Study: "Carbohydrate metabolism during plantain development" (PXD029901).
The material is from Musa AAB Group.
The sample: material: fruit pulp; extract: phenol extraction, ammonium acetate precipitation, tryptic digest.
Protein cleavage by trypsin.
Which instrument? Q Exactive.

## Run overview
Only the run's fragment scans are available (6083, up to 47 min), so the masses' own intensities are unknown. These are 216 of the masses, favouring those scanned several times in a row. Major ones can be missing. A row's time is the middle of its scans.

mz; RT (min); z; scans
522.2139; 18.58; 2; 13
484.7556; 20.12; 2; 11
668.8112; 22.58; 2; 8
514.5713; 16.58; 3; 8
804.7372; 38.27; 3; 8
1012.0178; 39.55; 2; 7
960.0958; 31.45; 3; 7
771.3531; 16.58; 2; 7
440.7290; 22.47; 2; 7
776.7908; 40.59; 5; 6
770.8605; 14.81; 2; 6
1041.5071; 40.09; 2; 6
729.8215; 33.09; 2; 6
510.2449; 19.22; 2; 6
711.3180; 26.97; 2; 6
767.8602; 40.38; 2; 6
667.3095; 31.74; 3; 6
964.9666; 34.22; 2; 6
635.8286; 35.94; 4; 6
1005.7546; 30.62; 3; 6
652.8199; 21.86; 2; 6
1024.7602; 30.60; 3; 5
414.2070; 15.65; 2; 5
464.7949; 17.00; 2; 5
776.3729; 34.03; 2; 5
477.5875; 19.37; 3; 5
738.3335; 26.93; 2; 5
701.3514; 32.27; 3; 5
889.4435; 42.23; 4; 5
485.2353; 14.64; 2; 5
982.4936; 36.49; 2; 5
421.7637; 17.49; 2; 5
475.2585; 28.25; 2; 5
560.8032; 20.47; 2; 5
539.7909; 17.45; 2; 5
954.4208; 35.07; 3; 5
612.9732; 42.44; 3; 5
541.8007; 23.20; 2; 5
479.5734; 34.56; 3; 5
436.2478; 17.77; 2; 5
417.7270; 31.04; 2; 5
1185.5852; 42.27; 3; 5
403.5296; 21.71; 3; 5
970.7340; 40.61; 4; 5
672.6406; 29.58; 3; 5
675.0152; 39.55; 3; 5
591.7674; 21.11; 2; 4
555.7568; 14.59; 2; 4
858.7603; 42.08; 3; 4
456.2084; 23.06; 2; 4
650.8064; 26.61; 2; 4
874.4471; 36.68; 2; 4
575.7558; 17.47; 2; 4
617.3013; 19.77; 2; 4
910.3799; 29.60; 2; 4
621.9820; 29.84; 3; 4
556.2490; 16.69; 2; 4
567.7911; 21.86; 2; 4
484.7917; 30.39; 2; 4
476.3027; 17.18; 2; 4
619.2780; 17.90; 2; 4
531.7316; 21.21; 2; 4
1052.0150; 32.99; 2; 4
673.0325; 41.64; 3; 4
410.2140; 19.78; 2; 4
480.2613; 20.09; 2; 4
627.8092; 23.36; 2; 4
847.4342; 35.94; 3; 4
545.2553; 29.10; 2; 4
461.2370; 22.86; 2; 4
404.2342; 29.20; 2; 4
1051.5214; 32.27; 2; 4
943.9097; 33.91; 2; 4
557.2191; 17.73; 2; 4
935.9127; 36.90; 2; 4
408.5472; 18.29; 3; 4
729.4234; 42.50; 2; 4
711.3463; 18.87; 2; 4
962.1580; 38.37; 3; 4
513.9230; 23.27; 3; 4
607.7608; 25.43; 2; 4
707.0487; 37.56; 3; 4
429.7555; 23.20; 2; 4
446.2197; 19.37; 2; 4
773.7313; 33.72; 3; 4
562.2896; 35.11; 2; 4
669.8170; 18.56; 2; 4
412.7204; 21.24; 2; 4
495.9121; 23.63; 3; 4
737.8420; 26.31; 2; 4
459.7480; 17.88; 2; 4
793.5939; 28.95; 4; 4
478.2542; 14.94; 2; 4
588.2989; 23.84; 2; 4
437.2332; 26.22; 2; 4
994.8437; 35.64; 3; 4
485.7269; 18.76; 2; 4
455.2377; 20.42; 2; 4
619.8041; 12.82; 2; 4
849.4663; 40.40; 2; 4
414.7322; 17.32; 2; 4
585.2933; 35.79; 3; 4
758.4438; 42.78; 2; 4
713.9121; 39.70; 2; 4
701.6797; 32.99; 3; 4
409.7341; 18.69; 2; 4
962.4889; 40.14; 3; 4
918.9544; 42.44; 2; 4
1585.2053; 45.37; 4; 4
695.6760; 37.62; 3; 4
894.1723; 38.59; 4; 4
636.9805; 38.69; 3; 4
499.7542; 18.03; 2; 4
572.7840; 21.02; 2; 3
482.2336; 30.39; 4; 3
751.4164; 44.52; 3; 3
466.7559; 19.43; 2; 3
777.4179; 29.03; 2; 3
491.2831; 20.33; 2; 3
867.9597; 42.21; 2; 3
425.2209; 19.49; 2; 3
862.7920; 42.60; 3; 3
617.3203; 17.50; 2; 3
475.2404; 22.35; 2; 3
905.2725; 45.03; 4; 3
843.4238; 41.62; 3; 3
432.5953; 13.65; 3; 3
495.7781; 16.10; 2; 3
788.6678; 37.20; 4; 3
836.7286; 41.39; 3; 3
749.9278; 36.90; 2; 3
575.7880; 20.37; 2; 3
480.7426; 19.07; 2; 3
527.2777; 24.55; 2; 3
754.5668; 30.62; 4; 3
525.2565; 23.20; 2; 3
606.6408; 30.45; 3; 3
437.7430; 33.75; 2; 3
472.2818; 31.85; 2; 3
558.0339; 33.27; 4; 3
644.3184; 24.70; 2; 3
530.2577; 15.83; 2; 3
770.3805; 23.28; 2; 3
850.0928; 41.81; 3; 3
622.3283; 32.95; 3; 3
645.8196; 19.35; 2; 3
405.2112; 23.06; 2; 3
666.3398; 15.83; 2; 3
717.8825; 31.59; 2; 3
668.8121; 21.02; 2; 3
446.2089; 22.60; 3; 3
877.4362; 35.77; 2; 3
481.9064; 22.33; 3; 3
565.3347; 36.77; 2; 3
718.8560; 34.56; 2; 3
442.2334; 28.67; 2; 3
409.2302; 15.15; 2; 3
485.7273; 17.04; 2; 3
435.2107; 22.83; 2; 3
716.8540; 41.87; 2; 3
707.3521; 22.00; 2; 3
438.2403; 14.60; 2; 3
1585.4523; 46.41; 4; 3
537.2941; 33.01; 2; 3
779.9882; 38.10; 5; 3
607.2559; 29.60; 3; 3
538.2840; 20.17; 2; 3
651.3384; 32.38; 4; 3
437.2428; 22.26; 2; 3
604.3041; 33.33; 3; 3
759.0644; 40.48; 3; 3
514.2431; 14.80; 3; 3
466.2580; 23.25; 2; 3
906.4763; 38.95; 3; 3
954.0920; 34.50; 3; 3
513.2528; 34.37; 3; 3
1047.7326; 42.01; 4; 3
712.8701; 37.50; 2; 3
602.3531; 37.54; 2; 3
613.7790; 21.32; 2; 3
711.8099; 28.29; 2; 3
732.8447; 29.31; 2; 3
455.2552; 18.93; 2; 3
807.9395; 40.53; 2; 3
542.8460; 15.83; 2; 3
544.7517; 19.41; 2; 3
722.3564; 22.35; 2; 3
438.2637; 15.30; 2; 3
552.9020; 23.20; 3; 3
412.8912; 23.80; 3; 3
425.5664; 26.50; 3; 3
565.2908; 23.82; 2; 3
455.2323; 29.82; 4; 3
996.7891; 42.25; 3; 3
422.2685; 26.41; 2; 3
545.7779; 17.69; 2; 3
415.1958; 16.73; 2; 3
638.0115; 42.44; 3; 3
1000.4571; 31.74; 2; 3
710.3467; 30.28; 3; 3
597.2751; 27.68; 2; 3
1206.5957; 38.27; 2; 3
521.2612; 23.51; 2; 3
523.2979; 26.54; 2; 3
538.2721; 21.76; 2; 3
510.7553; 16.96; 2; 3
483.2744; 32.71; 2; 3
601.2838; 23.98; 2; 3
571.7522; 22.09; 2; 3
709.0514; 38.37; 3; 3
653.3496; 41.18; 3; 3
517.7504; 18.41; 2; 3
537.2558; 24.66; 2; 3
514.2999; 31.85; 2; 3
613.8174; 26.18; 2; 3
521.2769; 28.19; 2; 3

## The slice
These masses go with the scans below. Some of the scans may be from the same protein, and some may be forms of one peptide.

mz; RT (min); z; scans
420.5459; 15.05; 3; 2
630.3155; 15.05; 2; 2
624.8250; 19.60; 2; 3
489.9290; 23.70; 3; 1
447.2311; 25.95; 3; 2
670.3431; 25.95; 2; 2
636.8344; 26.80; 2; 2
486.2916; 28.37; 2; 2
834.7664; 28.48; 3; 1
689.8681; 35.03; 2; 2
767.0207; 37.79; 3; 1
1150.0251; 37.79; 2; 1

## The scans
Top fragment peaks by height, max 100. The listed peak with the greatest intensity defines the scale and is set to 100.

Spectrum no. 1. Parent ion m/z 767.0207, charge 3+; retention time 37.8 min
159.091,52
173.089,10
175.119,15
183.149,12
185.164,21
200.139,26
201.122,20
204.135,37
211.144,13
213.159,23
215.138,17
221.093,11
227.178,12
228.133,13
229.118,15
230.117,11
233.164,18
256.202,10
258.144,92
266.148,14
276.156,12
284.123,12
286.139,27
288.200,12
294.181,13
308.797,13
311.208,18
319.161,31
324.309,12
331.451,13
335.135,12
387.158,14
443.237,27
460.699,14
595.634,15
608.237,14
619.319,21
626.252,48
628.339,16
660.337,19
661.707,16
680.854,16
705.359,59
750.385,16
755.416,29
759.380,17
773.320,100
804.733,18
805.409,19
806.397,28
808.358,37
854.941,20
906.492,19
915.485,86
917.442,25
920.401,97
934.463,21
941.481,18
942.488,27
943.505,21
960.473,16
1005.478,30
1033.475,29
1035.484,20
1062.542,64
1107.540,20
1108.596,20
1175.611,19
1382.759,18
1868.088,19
Assigned peaks: y2+ +GK 204.135, y3+ +D 319.161, y6+ +SWL 705.359, y7+ +T 806.397, y8+ +Q 934.463, b6+ 626.252, b7+ +F 773.320, b7++ 387.158, b8+ +F 920.401, b8++ 460.699, b9+ +I 1033.475, y8-NH3+ 917.442, b6-H2O+ 608.237, a9+ 1005.478, int LDG 286.139, W immonium 159.091
Proposed sequence: HTN(+0.98)GSQFFIC(+57.02)TAQTSWLDGK
P(correct): 0.80
Other candidates: n/a
From: a variant or close relative of Peptidyl-prolyl cis-trans isomerase (GSMUA_295660.1, A0A804HT22, Musa acuminata), if the peptide is right

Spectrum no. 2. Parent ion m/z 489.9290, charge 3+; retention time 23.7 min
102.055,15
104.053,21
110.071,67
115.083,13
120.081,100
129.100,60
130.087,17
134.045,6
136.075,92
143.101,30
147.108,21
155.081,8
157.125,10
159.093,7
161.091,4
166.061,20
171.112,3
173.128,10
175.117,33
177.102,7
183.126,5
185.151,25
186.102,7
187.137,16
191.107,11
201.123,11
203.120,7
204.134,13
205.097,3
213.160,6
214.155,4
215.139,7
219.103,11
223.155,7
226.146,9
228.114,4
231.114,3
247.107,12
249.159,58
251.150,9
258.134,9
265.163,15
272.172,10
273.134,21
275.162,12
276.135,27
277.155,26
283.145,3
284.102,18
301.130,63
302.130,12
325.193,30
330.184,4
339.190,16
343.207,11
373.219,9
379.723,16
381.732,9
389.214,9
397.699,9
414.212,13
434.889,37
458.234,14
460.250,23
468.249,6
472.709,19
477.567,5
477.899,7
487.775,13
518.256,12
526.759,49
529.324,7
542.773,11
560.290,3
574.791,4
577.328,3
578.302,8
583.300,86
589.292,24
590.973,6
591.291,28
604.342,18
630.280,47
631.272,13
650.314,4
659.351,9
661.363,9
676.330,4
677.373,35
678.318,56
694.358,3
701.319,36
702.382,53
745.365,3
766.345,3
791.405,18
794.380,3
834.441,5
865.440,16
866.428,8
Assigned peaks: y2+ +GK 204.134, y4+ +NA 389.214, y5+ +A 460.250, y6+ +M 591.291, y7+ +S 678.318, y8+ +L 791.405, b6+ 578.302, b7+ +V 677.373, b7++ 339.190, y1-NH3+ 130.087, y12-NH3++ 542.773, b6-H2O+ 560.290, b7-H2O++ 330.184, M immonium 104.053, H immonium 110.071
Proposed sequence: KHTGPGVLSMANAGK
P(correct): 0.99
Other candidates: n/a
From: Peptidyl-prolyl cis-trans isomerase (GSMUA_295660.1, A0A804HT22, Musa acuminata)

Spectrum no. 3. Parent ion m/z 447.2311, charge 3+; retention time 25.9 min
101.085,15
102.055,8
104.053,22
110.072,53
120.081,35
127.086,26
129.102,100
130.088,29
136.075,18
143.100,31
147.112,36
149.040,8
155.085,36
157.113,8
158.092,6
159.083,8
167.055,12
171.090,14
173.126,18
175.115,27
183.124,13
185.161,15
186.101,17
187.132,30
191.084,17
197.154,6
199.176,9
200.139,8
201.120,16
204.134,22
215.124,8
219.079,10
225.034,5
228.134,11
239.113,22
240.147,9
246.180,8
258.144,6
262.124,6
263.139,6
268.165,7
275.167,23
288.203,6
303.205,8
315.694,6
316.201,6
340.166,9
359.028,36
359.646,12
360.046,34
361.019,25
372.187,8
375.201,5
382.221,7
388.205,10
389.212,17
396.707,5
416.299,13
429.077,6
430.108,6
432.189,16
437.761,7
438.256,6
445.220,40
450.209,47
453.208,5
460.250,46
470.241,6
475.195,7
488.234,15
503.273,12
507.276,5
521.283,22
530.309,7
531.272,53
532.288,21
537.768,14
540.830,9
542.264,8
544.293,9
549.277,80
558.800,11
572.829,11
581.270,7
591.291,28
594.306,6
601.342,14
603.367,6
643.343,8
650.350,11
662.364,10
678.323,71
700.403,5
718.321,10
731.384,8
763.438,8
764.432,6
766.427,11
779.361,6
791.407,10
Against scan 2, this peptide measures about 128.09 Da lighter. Recurring here: scan 2's y2+, y4+, y5+, y6+, y7+ and y8+. Shifted by that mass: that scan's b6+ to 450.209 (b5+ here), b7+ to 549.277 (b6+ here).
Assigned peaks: y1+ +K 147.112, y2+ +G 204.134, y4+ +NA 389.212, y5+ +A 460.250, y6+ +M 591.291, y7+ +S 678.323, y8+ +L 791.407, b2+ +HT 239.113, b5+ +GPG 450.209, b6+ +V 549.277, b7+ +L 662.364, b8++ +S 375.201, y1-H2O+ 129.102, y1-NH3+ 130.088, y3-NH3+ 258.144, y4-NH3+ 372.187, b6-H2O+ 531.272, b8-H2O+ 731.384, a6+ 521.283, M immonium 104.053, H immonium 110.072
Proposed sequence: HTGPGVLSMANAGK
P(correct): 0.99
Other candidates: n/a
From: Peptidyl-prolyl cis-trans isomerase (GSMUA_295660.1, A0A804HT22, Musa acuminata)

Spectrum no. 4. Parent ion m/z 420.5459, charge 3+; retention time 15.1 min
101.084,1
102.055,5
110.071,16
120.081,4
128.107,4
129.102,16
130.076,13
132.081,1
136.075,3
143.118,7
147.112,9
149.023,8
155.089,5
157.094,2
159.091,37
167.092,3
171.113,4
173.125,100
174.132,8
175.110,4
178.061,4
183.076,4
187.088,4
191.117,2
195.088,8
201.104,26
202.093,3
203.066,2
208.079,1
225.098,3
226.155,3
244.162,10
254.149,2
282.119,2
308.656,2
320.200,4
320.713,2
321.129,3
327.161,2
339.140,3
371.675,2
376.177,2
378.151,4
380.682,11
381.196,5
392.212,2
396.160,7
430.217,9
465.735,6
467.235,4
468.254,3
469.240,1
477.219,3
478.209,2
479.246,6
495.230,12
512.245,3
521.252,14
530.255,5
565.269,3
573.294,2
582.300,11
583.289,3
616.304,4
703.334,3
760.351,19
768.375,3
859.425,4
Assigned peaks: y1+ +K 147.112, y4+ +GST 392.212, y5+ +S 479.246, y6+ +H 616.304, y6++ 308.656, y7+ +S 703.334, y8+ +G 760.351, y8++ 380.682, y9+ +V 859.425, y9++ 430.217, y10++ +A 465.735, y11++ +E 530.255, y1-H2O+ 129.102, y8-H2O++ 371.675, y11-H2O++ 521.252, a2+ 173.125, int AV-CO 143.118, int AV 171.113, int SH 225.098, E immonium 102.055, H immonium 110.071
Proposed sequence: SIEAVGSHSGSTK
P(correct): 0.99
Other candidates: n/a
From: Peptidyl-prolyl cis-trans isomerase (GSMUA_295660.1, A0A804HT22, Musa acuminata)
Likely also present: GHSNVWNSHPK, 3+, precursor 421.54. Ions: b2+ 195.088, b3+ 282.119, b4+ 396.160, y4+ 468.254, b5+ 495.230, y5+ 582.300, y6+ 768.375

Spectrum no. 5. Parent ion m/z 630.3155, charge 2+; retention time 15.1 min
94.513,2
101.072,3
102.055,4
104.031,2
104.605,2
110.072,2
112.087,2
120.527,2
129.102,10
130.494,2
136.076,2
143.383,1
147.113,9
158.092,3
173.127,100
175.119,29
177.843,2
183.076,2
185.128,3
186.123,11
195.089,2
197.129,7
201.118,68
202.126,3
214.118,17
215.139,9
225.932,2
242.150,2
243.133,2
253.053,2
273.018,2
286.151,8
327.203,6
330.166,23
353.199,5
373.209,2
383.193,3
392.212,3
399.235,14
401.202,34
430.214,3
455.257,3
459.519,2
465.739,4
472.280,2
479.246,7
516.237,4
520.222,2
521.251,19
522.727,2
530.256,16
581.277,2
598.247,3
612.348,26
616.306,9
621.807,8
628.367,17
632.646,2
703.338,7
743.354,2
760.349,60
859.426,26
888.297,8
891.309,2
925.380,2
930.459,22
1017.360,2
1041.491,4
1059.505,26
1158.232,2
Same neutral mass as scan 4, at another charge and at about the same time. Recurring here: that scan's y5+, y6+, y7+, y8+, y9+, y9++, y10++ and y11++.
Assigned peaks: y1+ +K 147.113, y4+ +GST 392.212, y5+ +S 479.246, y6+ +H 616.306, y7+ +S 703.338, y8+ +G 760.349, y9+ +V 859.426, y9++ 430.214, y10+ +A 930.459, y10++ 465.739, y11+ +E 1059.505, y11++ 530.256, b3+ +SIE 330.166, b4+ +A 401.202, y1-H2O+ 129.102, y11-H2O+ 1041.491, y11-H2O++ 521.251, b4-H2O+ 383.193, a2+ 173.127, a4+ 373.209, prec-NH3++ 621.807, int IE-CO 215.139, int IE 243.133, E immonium 102.055, H immonium 110.072
Proposed sequence: SIEAVGSHSGSTK
P(correct): 0.99
Other candidates: n/a
From: Peptidyl-prolyl cis-trans isomerase (GSMUA_295660.1, A0A804HT22, Musa acuminata)

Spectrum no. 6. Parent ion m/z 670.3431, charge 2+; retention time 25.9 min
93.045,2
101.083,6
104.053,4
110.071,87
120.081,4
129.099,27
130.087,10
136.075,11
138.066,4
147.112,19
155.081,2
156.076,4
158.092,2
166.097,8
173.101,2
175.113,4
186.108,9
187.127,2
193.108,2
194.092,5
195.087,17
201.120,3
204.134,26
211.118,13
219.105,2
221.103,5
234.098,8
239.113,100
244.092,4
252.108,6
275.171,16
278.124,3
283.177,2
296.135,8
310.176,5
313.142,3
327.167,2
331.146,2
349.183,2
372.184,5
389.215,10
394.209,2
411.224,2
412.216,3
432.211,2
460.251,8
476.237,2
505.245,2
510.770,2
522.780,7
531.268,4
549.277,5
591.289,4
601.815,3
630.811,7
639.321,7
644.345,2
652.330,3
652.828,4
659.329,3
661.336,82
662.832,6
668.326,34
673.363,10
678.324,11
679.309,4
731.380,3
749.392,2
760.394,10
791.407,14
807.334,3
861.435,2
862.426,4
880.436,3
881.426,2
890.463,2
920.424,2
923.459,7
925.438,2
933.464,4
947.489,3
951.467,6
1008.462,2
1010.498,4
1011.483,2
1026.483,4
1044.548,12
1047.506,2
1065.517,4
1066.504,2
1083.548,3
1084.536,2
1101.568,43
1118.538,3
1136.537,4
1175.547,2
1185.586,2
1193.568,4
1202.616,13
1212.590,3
The same neutral mass as scan 3, in a different charge state and at about the same time. The peaks in common include scan 3's b6+, y1+, y2+, y4+, y5+, y6+, y7+ and y8+.
Assigned peaks: y1+ +K 147.112, y2+ +G 204.134, y3+ +A 275.171, y4+ +N 389.215, y5+ +A 460.251, y6+ +M 591.289, y7+ +S 678.324, y8+ +L 791.407, y10+ +GV 947.489, y11+ +P 1044.548, y11++ 522.780, y12+ +G 1101.568, y13+ +T 1202.616, y13++ 601.815, b2+ +HT 239.113, b3+ +G 296.135, b6+ +PGV 549.277, b8+ +LS 749.392, b9+ +M 880.436, b10+ +A 951.467, b10++ 476.237, b11+ +N 1065.517, b12+ +A 1136.537, b13+ +G 1193.568, y1-NH3+ 130.087, y4-NH3+ 372.184, y12-H2O+ 1083.548, y12-NH3+ 1084.536, y13-NH3+ 1185.586, b2-H2O+ 221.103, b3-H2O+ 278.124, b6-H2O+ 531.268, b7-H2O+ 644.345, b8-H2O+ 731.380, b9-H2O+ 862.426, b10-H2O+ 933.464, b11-H2O+ 1047.506, b12-H2O+ 1118.538, b13-H2O+ 1175.547, a2+ 211.118, prec-H2O++ 661.336, int GP 155.081, M immonium 104.053, H immonium 110.071
Proposed sequence: HTGPGVLSMANAGK
P(correct): 0.99
Other candidates: n/a
From: Peptidyl-prolyl cis-trans isomerase (GSMUA_295660.1, A0A804HT22, Musa acuminata)

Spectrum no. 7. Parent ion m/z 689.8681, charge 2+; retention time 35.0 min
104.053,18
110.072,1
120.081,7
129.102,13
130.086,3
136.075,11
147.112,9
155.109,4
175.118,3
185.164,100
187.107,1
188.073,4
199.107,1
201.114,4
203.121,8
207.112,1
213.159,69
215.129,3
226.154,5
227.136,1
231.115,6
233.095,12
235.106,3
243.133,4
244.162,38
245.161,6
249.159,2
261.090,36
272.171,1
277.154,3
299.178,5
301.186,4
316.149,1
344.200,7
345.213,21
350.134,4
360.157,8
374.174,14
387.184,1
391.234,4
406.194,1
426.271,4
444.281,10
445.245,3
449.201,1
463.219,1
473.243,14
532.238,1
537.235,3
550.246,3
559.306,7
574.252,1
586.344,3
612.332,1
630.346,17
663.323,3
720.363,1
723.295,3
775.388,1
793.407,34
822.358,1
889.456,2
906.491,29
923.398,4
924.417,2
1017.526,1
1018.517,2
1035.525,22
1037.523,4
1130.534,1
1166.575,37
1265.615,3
Assigned peaks: y1+ +K 147.112, y2+ +P 244.162, y3+ +T 345.213, y4+ +V 444.281, y5+ +D 559.306, y6+ +A 630.346, y7+ +Y 793.407, y8+ +L 906.491, y9+ +E 1035.525, y10+ +M 1166.575, b2+ +IV 213.159, b3+ +M 344.200, b4+ +E 473.243, y1-H2O+ 129.102, y1-NH3+ 130.086, y2-H2O+ 226.154, y2-NH3+ 227.136, y4-H2O+ 426.271, y6-H2O+ 612.332, y9-H2O+ 1017.526, a2+ 185.164, a4+ 445.245, int TP 199.107, int VM-CO 203.121, int YA-CO 207.112, int VM 231.115, int ME-CO 233.095, int YA 235.106, int EL 243.133, int LY-CO 249.159, int ME 261.090, int LY 277.154, int DVT 316.149, int YAD 350.134, int VME 360.157, int MEL 374.174, int ADVT 387.184, int ELY 406.194, int YADV 449.201, int LYAD 463.219, int MELY 537.235, M immonium 104.053, Y immonium 136.075
Proposed sequence: IVMELYADVTPK
P(correct): 0.99
Other candidates: n/a
From: Peptidyl-prolyl cis-trans isomerase (GSMUA_295660.1, A0A804HT22, Musa acuminata)

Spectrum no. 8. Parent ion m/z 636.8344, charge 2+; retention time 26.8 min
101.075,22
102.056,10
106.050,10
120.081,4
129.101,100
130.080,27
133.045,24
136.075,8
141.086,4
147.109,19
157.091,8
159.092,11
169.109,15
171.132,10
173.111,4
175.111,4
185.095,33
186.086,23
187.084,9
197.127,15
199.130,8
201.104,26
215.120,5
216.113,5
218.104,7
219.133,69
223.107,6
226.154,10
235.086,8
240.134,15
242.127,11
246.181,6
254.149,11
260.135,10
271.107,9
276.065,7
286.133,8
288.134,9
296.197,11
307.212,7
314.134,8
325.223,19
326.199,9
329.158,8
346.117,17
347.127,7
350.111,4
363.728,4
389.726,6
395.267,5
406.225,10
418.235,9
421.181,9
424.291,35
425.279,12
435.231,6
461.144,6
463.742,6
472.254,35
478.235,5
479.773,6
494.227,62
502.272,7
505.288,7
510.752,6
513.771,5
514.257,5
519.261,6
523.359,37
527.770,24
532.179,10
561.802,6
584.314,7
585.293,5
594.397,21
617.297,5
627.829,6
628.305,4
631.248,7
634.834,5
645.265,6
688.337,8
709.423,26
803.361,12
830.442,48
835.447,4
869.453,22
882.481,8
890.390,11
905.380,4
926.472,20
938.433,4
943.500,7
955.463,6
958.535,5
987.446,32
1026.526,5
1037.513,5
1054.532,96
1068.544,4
Assigned peaks: y1+ +S 106.050, y2+ +L 219.133, b2+ +KP 226.154, b3+ +V 325.223, b4+ +V 424.291, b5+ +V 523.359, b6+ +A 594.397, b7+ +D 709.423, b8+ +C(+57.02) 869.453, b8++ 435.231, b9+ +G 926.472, b9++ 463.742, b10+ +Q 1054.532, b10++ 527.770, b11++ +L 584.314, b3-H2O+ 307.212, b10-NH3+ 1037.513, b10-NH3++ 519.261, prec-H2O++ 627.829, int PVV 296.197, int C(+57.02)GQ 346.117, int PVVV 395.267, int DC(+57.02)GQ 461.144
Proposed sequence: KPVVVADC(+57.02)GQLS
P(correct): 0.99
Other candidates: n/a
From: Peptidyl-prolyl cis-trans isomerase (GSMUA_295660.1, A0A804HT22, Musa acuminata)

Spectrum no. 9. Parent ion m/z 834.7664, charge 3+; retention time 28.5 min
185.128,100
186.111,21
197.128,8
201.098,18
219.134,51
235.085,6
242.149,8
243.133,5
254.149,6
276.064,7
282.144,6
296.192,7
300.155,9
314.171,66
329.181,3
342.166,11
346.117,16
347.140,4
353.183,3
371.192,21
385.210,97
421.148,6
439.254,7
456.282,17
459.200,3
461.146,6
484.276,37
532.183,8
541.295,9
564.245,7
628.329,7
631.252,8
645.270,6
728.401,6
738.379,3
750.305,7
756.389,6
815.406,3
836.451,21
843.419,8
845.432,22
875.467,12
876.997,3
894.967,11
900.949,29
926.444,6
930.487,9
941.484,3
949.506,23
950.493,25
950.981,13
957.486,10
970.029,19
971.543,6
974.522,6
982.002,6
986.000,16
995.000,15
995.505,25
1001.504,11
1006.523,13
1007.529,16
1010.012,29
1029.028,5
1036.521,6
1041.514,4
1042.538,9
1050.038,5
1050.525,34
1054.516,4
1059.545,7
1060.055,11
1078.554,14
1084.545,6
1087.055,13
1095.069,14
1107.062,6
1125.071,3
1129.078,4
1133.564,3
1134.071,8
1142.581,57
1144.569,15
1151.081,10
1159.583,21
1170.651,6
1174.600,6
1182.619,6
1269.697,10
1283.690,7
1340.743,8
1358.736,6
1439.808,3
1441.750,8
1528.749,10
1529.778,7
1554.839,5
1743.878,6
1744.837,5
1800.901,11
Relative to scan 8, this peptide measures about 1229.62 Da heavier. Recurring here: that scan's y2+. Moved by the same mass, divided by the ion's charge: scan 8's b3+ to 1554.839 (b16+ here), b8++ to 1050.038 (b21++ here), b9++ to 1078.554 (b22++ here), b10++ to 1142.581 (b23++ here).
Assigned peaks: y2+ +LS 219.134, y5+ +C(+57.02)GQ 564.245, y7+ +AD 750.305, y11+ 1144.569, y20++ 1010.012, y21++ +V 1059.545, y22++ +A 1095.069, y23++ +E 1159.583, b2+ +AI 185.128, b3+ +E 314.171, b4+ +A 385.210, b5+ +V 484.276, b6+ +G 541.295, b7+ +S 628.329, b8+ +Q 756.389, b9+ +S 843.419, b14+ 1358.736, b15++ +P 728.401, b16+ +V 1554.839, b18++ +VV 876.997, b20++ +AD 970.029, b21++ +C(+57.02) 1050.038, b22++ +G 1078.554, b23++ +Q 1142.581, y3-H2O+ 329.181, y23-NH3++ 1151.081, b8-H2O+ 738.379, b23-H2O++ 1133.564, b23-NH3++ 1134.071, a5+ 456.282, int PV 197.128, int QL 242.149, int IE 243.133, int DC(+57.02) 276.064, int EAV-H2O 282.144, int EAV 300.155, int C(+57.02)GQ 346.117, int C(+57.02)GQL 459.200, int DC(+57.02)GQ 461.146, y21++ isotope 1060.055
Proposed sequence: AIEAVGSQSGTTKKPVVVADC(+57.02)GQLS
P(correct): 0.99
Other candidates: n/a
From: a variant or close relative of Peptidyl-prolyl cis-trans isomerase (GSMUA_295660.1, A0A804HT22, Musa acuminata)

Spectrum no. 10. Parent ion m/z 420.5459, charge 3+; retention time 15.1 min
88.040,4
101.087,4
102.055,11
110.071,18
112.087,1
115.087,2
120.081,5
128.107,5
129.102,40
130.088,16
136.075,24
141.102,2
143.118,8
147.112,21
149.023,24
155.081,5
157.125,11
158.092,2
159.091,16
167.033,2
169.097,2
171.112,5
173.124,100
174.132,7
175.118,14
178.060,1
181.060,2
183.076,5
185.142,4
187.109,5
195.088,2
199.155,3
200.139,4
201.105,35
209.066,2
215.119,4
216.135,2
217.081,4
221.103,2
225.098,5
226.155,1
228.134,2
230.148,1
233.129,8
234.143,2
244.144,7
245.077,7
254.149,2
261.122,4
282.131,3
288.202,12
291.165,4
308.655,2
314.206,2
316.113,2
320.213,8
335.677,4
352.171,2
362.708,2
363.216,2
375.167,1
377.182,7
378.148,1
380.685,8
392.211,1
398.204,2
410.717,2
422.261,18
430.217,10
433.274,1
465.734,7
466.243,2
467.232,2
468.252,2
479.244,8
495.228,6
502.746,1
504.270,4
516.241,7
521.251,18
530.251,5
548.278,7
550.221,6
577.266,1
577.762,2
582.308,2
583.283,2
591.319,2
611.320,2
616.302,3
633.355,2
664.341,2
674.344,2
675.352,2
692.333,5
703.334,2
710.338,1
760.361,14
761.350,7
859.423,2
Same precursor as scan 4 and at about the same time. Recurring here: scan 4's y6++, y7+, y8+, y8++, y9+, y9++, y10++ and y11++.
Assigned peaks: y1+ +K 147.112, y4+ +GST 392.211, y5+ +S 479.244, y6+ +H 616.302, y6++ 308.655, y7+ +S 703.334, y7++ 352.171, y8+ +G 760.361, y8++ 380.685, y9+ +V 859.423, y9++ 430.217, y10++ +A 465.734, y11++ +E 530.251, y1-H2O+ 129.102, y2-H2O+ 230.148, y11-H2O++ 521.251, int AVG 228.134, E immonium 102.055, H immonium 110.071
Proposed sequence: SIEAVGSHSGSTK
P(correct): 0.99
Other candidates: n/a
From: Peptidyl-prolyl cis-trans isomerase (GSMUA_295660.1, A0A804HT22, Musa acuminata)

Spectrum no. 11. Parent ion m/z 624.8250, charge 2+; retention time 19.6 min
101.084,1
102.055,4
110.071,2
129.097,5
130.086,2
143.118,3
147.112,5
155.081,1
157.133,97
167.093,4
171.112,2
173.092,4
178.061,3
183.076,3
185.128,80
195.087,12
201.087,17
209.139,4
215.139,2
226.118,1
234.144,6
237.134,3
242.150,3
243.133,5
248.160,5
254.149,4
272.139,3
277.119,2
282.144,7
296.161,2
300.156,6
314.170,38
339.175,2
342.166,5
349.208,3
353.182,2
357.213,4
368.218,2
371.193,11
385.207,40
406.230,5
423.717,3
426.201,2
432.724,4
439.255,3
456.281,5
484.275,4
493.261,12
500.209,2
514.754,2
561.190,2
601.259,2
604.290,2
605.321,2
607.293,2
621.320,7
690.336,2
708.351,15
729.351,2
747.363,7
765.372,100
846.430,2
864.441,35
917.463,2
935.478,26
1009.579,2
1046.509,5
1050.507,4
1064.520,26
Against scan 9, the neutral mass is about 1253.64 Da lighter. Recurring here: that scan's b2+, b3+, b4+ and b5+. Moved by the same mass, divided by the ion's charge: that scan's y21++ to 432.724 (y9++ here).
Assigned peaks: y1+ +K 147.112, y2+ +T 248.160, y3+ +T 349.208, y4+ +G 406.230, y5+ +S 493.261, y6+ +Q 621.320, y7+ +S 708.351, y8+ +G 765.372, y9+ +V 864.441, y9++ 432.724, y10+ +A 935.478, y11+ +E 1064.520, b2+ +AI 185.128, b3+ +E 314.170, b4+ +A 385.207, b5+ +V 484.275, y1-NH3+ 130.086, y6-NH3+ 604.290, y7-H2O+ 690.336, y8-H2O+ 747.363, y9-H2O+ 846.430, y9-H2O++ 423.717, y10-H2O+ 917.463, y11-H2O+ 1046.509, b3-H2O+ 296.161, a2+ 157.133, a4+ 357.213, a5+ 456.281, int AV-CO 143.118, int AV 171.112, int EA-CO 173.092, int EA-H2O 183.076, int EA 201.087, int IE-CO 215.139, int IE 243.133, int EAV-H2O 282.144, int EAV 300.156, E immonium 102.055
Proposed sequence: AIEAVGSQSGTTK
P(correct): 0.99
Other candidates: n/a
From: a variant or close relative of Peptidyl-prolyl cis-trans isomerase (GSMUA_295660.1, A0A804HT22, Musa acuminata)

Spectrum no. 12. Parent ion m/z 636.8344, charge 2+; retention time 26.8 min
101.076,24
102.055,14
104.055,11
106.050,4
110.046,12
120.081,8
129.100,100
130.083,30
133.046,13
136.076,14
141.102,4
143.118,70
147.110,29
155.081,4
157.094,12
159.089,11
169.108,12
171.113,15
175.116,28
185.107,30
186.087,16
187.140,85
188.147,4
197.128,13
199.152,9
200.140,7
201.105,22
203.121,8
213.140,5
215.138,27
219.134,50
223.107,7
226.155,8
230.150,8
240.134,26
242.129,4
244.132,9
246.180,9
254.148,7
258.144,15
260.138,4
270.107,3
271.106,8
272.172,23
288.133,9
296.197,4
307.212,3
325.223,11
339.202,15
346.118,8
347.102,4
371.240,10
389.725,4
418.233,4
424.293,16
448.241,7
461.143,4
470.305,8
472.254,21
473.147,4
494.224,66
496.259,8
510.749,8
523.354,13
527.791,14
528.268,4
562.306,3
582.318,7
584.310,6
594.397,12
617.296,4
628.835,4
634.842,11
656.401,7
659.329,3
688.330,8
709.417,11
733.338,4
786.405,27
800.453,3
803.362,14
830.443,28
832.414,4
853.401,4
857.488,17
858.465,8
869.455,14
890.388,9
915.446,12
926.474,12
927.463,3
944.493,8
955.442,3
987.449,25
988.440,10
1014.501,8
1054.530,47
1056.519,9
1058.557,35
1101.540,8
Same precursor as scan 8 and at about the same time. Recurring here: that scan's b6+, b7+, b8+, b9+, b10+, b11++, y1+ and y2+.
Assigned peaks: y1+ +S 106.050, y2+ +L 219.134, b2+ +KP 226.155, b3+ +V 325.223, b4+ +V 424.293, b5+ +V 523.354, b6+ +A 594.397, b7+ +D 709.417, b8+ +C(+57.02) 869.455, b9+ +G 926.474, b10+ +Q 1054.530, b11++ +L 584.310, b3-H2O+ 307.212
Proposed sequence: KPVVVADC(+57.02)GQLS
P(correct): 0.90
Other candidates: n/a
From: Peptidyl-prolyl cis-trans isomerase (GSMUA_295660.1, A0A804HT22, Musa acuminata)

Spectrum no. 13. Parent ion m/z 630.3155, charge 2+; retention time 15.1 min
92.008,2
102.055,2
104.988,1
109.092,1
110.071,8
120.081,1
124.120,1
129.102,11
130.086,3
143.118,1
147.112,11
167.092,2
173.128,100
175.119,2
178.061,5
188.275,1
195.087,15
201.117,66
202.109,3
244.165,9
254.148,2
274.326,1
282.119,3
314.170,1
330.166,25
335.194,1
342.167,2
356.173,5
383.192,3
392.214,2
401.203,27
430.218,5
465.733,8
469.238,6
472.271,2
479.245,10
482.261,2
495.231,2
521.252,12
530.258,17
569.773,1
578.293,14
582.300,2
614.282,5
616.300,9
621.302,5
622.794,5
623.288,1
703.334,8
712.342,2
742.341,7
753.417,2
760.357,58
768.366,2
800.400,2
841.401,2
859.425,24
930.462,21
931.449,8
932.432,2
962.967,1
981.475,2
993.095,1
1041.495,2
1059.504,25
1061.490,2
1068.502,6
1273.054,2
The same precursor as scan 5 and at about the same time. Shared peaks include scan 5's y7+, y8+, y9+, y9++, y10+, y10++, y11+ and y11++.
Assigned peaks: y1+ +K 147.112, y3+ +ST 335.194, y4+ +G 392.214, y5+ +S 479.245, y6+ +H 616.300, y7+ +S 703.334, y8+ +G 760.357, y9+ +V 859.425, y9++ 430.218, y10+ +A 930.462, y10++ 465.733, y11+ +E 1059.504, y11++ 530.258, b3+ +SIE 330.166, b4+ +A 401.203, y1-H2O+ 129.102, y1-NH3+ 130.086, y8-H2O+ 742.341, y11-H2O+ 1041.495, y11-H2O++ 521.252, b4-H2O+ 383.192, b5-H2O+ 482.261, a2+ 173.128, prec-H2O++ 621.302, int GSH 282.119, int IEA 314.170, E immonium 102.055, H immonium 110.071
Proposed sequence: SIEAVGSHSGSTK
P(correct): 0.99
Other candidates: n/a
From: Peptidyl-prolyl cis-trans isomerase (GSMUA_295660.1, A0A804HT22, Musa acuminata)

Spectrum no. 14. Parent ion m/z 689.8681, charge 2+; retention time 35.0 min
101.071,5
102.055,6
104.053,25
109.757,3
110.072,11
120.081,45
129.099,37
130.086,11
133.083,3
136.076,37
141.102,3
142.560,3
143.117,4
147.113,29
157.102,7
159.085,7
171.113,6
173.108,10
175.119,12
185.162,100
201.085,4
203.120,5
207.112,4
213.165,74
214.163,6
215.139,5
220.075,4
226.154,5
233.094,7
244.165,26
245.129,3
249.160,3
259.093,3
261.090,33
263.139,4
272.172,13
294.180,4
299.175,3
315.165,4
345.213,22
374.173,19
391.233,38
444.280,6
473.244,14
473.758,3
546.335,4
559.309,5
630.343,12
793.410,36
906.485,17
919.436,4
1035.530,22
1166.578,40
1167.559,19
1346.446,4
The same precursor as scan 7 and at about the same time. Recurring here: that scan's y3+, y4+, y5+, y6+, y7+, y8+, y9+ and y10+.
Assigned peaks: y1+ +K 147.113, y2+ +P 244.165, y3+ +T 345.213, y4+ +V 444.280, y5+ +D 559.309, y6+ +A 630.343, y7+ +Y 793.410, y8+ +L 906.485, y9+ +E 1035.530, y10+ +M 1166.578, b4+ 473.244, y1-NH3+ 130.086, y2-H2O+ 226.154, a2+ 185.162, int ME-CO 233.094, int ME 261.090, int MEL 374.173, E immonium 102.055, M immonium 104.053, Y immonium 136.076
Proposed sequence: IVMELYADVTPK
P(correct): 0.99
Other candidates: n/a
From: Peptidyl-prolyl cis-trans isomerase (GSMUA_295660.1, A0A804HT22, Musa acuminata)

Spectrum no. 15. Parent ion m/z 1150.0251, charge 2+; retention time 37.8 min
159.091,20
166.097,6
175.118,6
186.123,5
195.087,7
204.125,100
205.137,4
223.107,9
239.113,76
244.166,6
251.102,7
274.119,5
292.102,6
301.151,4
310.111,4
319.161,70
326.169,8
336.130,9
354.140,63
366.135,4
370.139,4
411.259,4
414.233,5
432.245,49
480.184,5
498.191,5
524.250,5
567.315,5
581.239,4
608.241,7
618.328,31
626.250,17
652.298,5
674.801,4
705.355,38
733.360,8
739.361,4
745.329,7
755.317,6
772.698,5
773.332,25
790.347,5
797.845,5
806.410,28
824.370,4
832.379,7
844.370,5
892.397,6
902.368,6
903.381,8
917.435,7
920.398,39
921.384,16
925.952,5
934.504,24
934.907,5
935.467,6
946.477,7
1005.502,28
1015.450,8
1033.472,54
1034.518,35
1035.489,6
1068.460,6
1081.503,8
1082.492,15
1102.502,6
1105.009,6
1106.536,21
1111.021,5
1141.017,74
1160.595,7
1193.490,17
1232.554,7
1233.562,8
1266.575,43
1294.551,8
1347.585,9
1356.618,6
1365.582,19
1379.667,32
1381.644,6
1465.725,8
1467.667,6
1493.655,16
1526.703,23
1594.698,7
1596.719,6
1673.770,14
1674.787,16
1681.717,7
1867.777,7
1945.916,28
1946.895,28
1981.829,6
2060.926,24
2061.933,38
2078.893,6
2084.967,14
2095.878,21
Assigned peaks: y3+ +DGK 319.161, y4+ +L 432.245, y5+ +W 618.328, y6+ +S 705.355, y7+ +T 806.410, y9+ +AQ 1005.502, y10+ +T 1106.536, y11+ +C(+57.02) 1266.575, y12+ +I 1379.667, y13+ +F 1526.703, y14+ +F 1673.770, y17+ +GSQ 1945.916, y18+ +N(+0.98) 2060.926, y19++ +T 1081.503, b2+ +HT 239.113, b3+ +N(+0.98) 354.140, b5+ +GS 498.191, b6+ +Q 626.250, b7+ +F 773.332, b8+ +F 920.398, b9+ +I 1033.472, b10+ +C(+57.02) 1193.490, b11+ +T 1294.551, b12+ +A 1365.582, b13+ +Q 1493.655, b14+ +T 1594.698, b14++ 797.845, b15+ +S 1681.717, b16+ +W 1867.777, b18+ +LD 2095.878, y2-H2O+ 186.123, y3-H2O+ 301.151, y4-H2O+ 414.233, y8-NH3+ 917.435, b3-H2O+ 336.130, b5-H2O+ 480.184, b6-H2O+ 608.241, b7-H2O+ 755.317, b8-H2O+ 902.368, b9-H2O+ 1015.450, b12-H2O+ 1347.585, b18-NH3+ 2078.893, b19-NH3++ 1068.460, a7+ 745.329, a8+ 892.397, prec-H2O++ 1141.017, int IC(+57.02) 274.119, W immonium 159.091, y14+ isotope 1674.787, y18+ isotope 2061.933
Proposed sequence: HTN(+0.98)GSQFFIC(+57.02)TAQTSWLDGK
P(correct): 0.99
Other candidates: n/a
From: a variant or close relative of Peptidyl-prolyl cis-trans isomerase (GSMUA_295660.1, A0A804HT22, Musa acuminata)

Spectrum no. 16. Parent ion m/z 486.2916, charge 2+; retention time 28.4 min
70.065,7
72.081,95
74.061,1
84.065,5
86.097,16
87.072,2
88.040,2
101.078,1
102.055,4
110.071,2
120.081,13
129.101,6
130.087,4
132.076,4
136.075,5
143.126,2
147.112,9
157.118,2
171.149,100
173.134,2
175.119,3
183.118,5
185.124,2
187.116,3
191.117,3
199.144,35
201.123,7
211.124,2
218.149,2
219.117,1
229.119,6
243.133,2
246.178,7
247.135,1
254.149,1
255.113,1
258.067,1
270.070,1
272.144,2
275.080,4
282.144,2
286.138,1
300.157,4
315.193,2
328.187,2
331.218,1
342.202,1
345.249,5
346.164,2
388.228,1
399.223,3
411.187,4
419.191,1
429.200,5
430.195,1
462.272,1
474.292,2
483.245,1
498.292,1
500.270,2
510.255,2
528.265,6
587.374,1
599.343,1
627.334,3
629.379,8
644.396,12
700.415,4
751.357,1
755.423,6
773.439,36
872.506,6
Assigned peaks: y1+ +K 147.112, y2+ +V 246.178, y3+ +V 345.249, y4+ +E 474.292, y5+ +L 587.374, y6+ +G 644.396, y7+ +E 773.439, y8+ +V 872.506, b2+ +VV 199.144, b3+ +E 328.187, b5+ +GL 498.292, b6+ +E 627.334, y1-H2O+ 129.101, y1-NH3+ 130.087, y7-H2O+ 755.423, a2+ 171.149, a6+ 599.343, int VE-CO 201.123, int VE 229.119, int LE 243.133, int EGL-H2O 282.144, int VEG 286.138, int EGL 300.157, int LEV 342.202, int VEGL 399.223, int EGLE 429.200, V immonium 72.081, L/I immonium 86.097, E immonium 102.055
Proposed sequence: VVEGLEVVK
P(correct): 0.99
Other candidates: n/a
From: a variant or close relative of Peptidyl-prolyl cis-trans isomerase (GSMUA_295660.1, A0A804HT22, Musa acuminata)

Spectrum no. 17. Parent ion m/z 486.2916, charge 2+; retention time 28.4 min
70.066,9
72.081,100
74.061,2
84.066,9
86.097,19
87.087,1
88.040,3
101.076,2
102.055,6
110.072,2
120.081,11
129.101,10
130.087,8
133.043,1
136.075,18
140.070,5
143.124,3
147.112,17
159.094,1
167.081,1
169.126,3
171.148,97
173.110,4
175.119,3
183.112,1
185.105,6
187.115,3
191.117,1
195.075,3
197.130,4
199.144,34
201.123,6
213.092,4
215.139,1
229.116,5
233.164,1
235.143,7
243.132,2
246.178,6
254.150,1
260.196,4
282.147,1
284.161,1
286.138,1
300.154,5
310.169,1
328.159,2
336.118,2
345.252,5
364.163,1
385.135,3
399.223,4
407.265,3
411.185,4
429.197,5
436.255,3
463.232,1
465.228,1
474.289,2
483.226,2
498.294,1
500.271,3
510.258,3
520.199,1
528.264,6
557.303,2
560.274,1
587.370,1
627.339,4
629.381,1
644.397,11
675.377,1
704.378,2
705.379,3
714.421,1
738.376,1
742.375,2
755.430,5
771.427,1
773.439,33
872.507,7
Same precursor as scan 16 and at about the same time. Shared peaks include that scan's y1+, y2+, y3+, y4+, y5+, y6+, y7+ and y8+.
Assigned peaks: y1+ +K 147.112, y2+ +V 246.178, y3+ +V 345.252, y4+ +E 474.289, y5+ +L 587.370, y6+ +G 644.397, y7+ +E 773.439, y8+ +V 872.507, b2+ +VV 199.144, b5+ +EGL 498.294, b6+ +E 627.339, y1-H2O+ 129.101, y1-NH3+ 130.087, y7-H2O+ 755.430, a2+ 171.148, int VE-CO 201.123, int LE-CO 215.139, int VE 229.116, int LE 243.132, int VEG 286.138, int EGL 300.154, int VEGL 399.223, int EGLE 429.197, V immonium 72.081, L/I immonium 86.097, E immonium 102.055
Proposed sequence: VVEGLEVVK
P(correct): 0.99
Other candidates: n/a
From: a variant or close relative of Peptidyl-prolyl cis-trans isomerase (GSMUA_295660.1, A0A804HT22, Musa acuminata)

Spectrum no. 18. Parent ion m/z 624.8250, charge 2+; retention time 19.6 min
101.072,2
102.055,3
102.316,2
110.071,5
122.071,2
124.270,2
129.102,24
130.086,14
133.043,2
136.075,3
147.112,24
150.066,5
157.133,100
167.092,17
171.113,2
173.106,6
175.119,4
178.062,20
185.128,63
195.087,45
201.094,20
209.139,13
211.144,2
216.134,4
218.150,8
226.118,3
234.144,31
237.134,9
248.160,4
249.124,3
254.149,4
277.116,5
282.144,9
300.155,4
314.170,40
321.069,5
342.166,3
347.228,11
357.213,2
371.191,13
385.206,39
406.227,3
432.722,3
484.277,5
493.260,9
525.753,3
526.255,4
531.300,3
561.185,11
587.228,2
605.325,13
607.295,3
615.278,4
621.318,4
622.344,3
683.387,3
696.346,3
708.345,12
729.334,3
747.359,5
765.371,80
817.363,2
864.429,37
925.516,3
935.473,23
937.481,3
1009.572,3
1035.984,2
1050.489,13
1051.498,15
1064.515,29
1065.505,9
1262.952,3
The same precursor as scan 11 and at about the same time. Recurring here: that scan's y5+, y6+, y7+, y8+, y9+, y9++, y10+ and y11+.
Assigned peaks: y1+ +K 147.112, y2+ +T 248.160, y4+ +GT 406.227, y5+ +S 493.260, y6+ +Q 621.318, y7+ +S 708.345, y8+ +G 765.371, y9+ +V 864.429, y9++ 432.722, y10+ +A 935.473, y11+ +E 1064.515, b2+ +AI 185.128, b3+ +E 314.170, b4+ +A 385.206, b5+ +V 484.277, y1-H2O+ 129.102, y1-NH3+ 130.086, y8-H2O+ 747.359, a2+ 157.133, a4+ 357.213, int AV 171.113, int EAV-H2O 282.144, int EAV 300.155, Q immonium 101.072, E immonium 102.055
Proposed sequence: AIEAVGSQSGTTK
P(correct): 0.99
Other candidates: n/a
From: a variant or close relative of Peptidyl-prolyl cis-trans isomerase (GSMUA_295660.1, A0A804HT22, Musa acuminata)

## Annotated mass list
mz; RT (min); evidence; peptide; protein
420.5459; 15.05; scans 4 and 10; SIEAVGSHSGSTK; Peptidyl-prolyl cis-trans isomerase (A0A804HT22)
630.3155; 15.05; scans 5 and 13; SIEAVGSHSGSTK; Peptidyl-prolyl cis-trans isomerase (A0A804HT22)
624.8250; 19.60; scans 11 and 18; AIEAVGSQSGTTK; a variant or close relative of Peptidyl-prolyl cis-trans isomerase (A0A804HT22)
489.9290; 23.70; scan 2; KHTGPGVLSMANAGK; Peptidyl-prolyl cis-trans isomerase (A0A804HT22)
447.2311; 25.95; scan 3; HTGPGVLSMANAGK; Peptidyl-prolyl cis-trans isomerase (A0A804HT22)
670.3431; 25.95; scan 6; HTGPGVLSMANAGK; Peptidyl-prolyl cis-trans isomerase (A0A804HT22)
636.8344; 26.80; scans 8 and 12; KPVVVADC(+57.02)GQLS; Peptidyl-prolyl cis-trans isomerase (A0A804HT22)
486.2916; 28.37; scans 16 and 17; VVEGLEVVK; a variant or close relative of Peptidyl-prolyl cis-trans isomerase (A0A804HT22)
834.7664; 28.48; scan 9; AIEAVGSQSGTTKKPVVVADC(+57.02)GQLS; a variant or close relative of Peptidyl-prolyl cis-trans isomerase (A0A804HT22)
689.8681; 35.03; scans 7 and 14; IVMELYADVTPK; Peptidyl-prolyl cis-trans isomerase (A0A804HT22)
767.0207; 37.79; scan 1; HTN(+0.98)GSQFFIC(+57.02)TAQTSWLDGK (uncertain); a variant or close relative of Peptidyl-prolyl cis-trans isomerase (A0A804HT22), if the peptide is right
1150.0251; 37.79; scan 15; HTN(+0.98)GSQFFIC(+57.02)TAQTSWLDGK; a variant or close relative of Peptidyl-prolyl cis-trans isomerase (A0A804HT22)

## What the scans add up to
- Scans 2, 3, 4, 5, 6, 7, 8, 9, 10, 11, 12, 13, 14, 15, 16, 17 and 18: 9 peptides of Peptidyl-prolyl cis-trans isomerase (GSMUA_295660.1, A0A804HT22, Musa acuminata) or of its close relatives. Scan 1 may belong here too.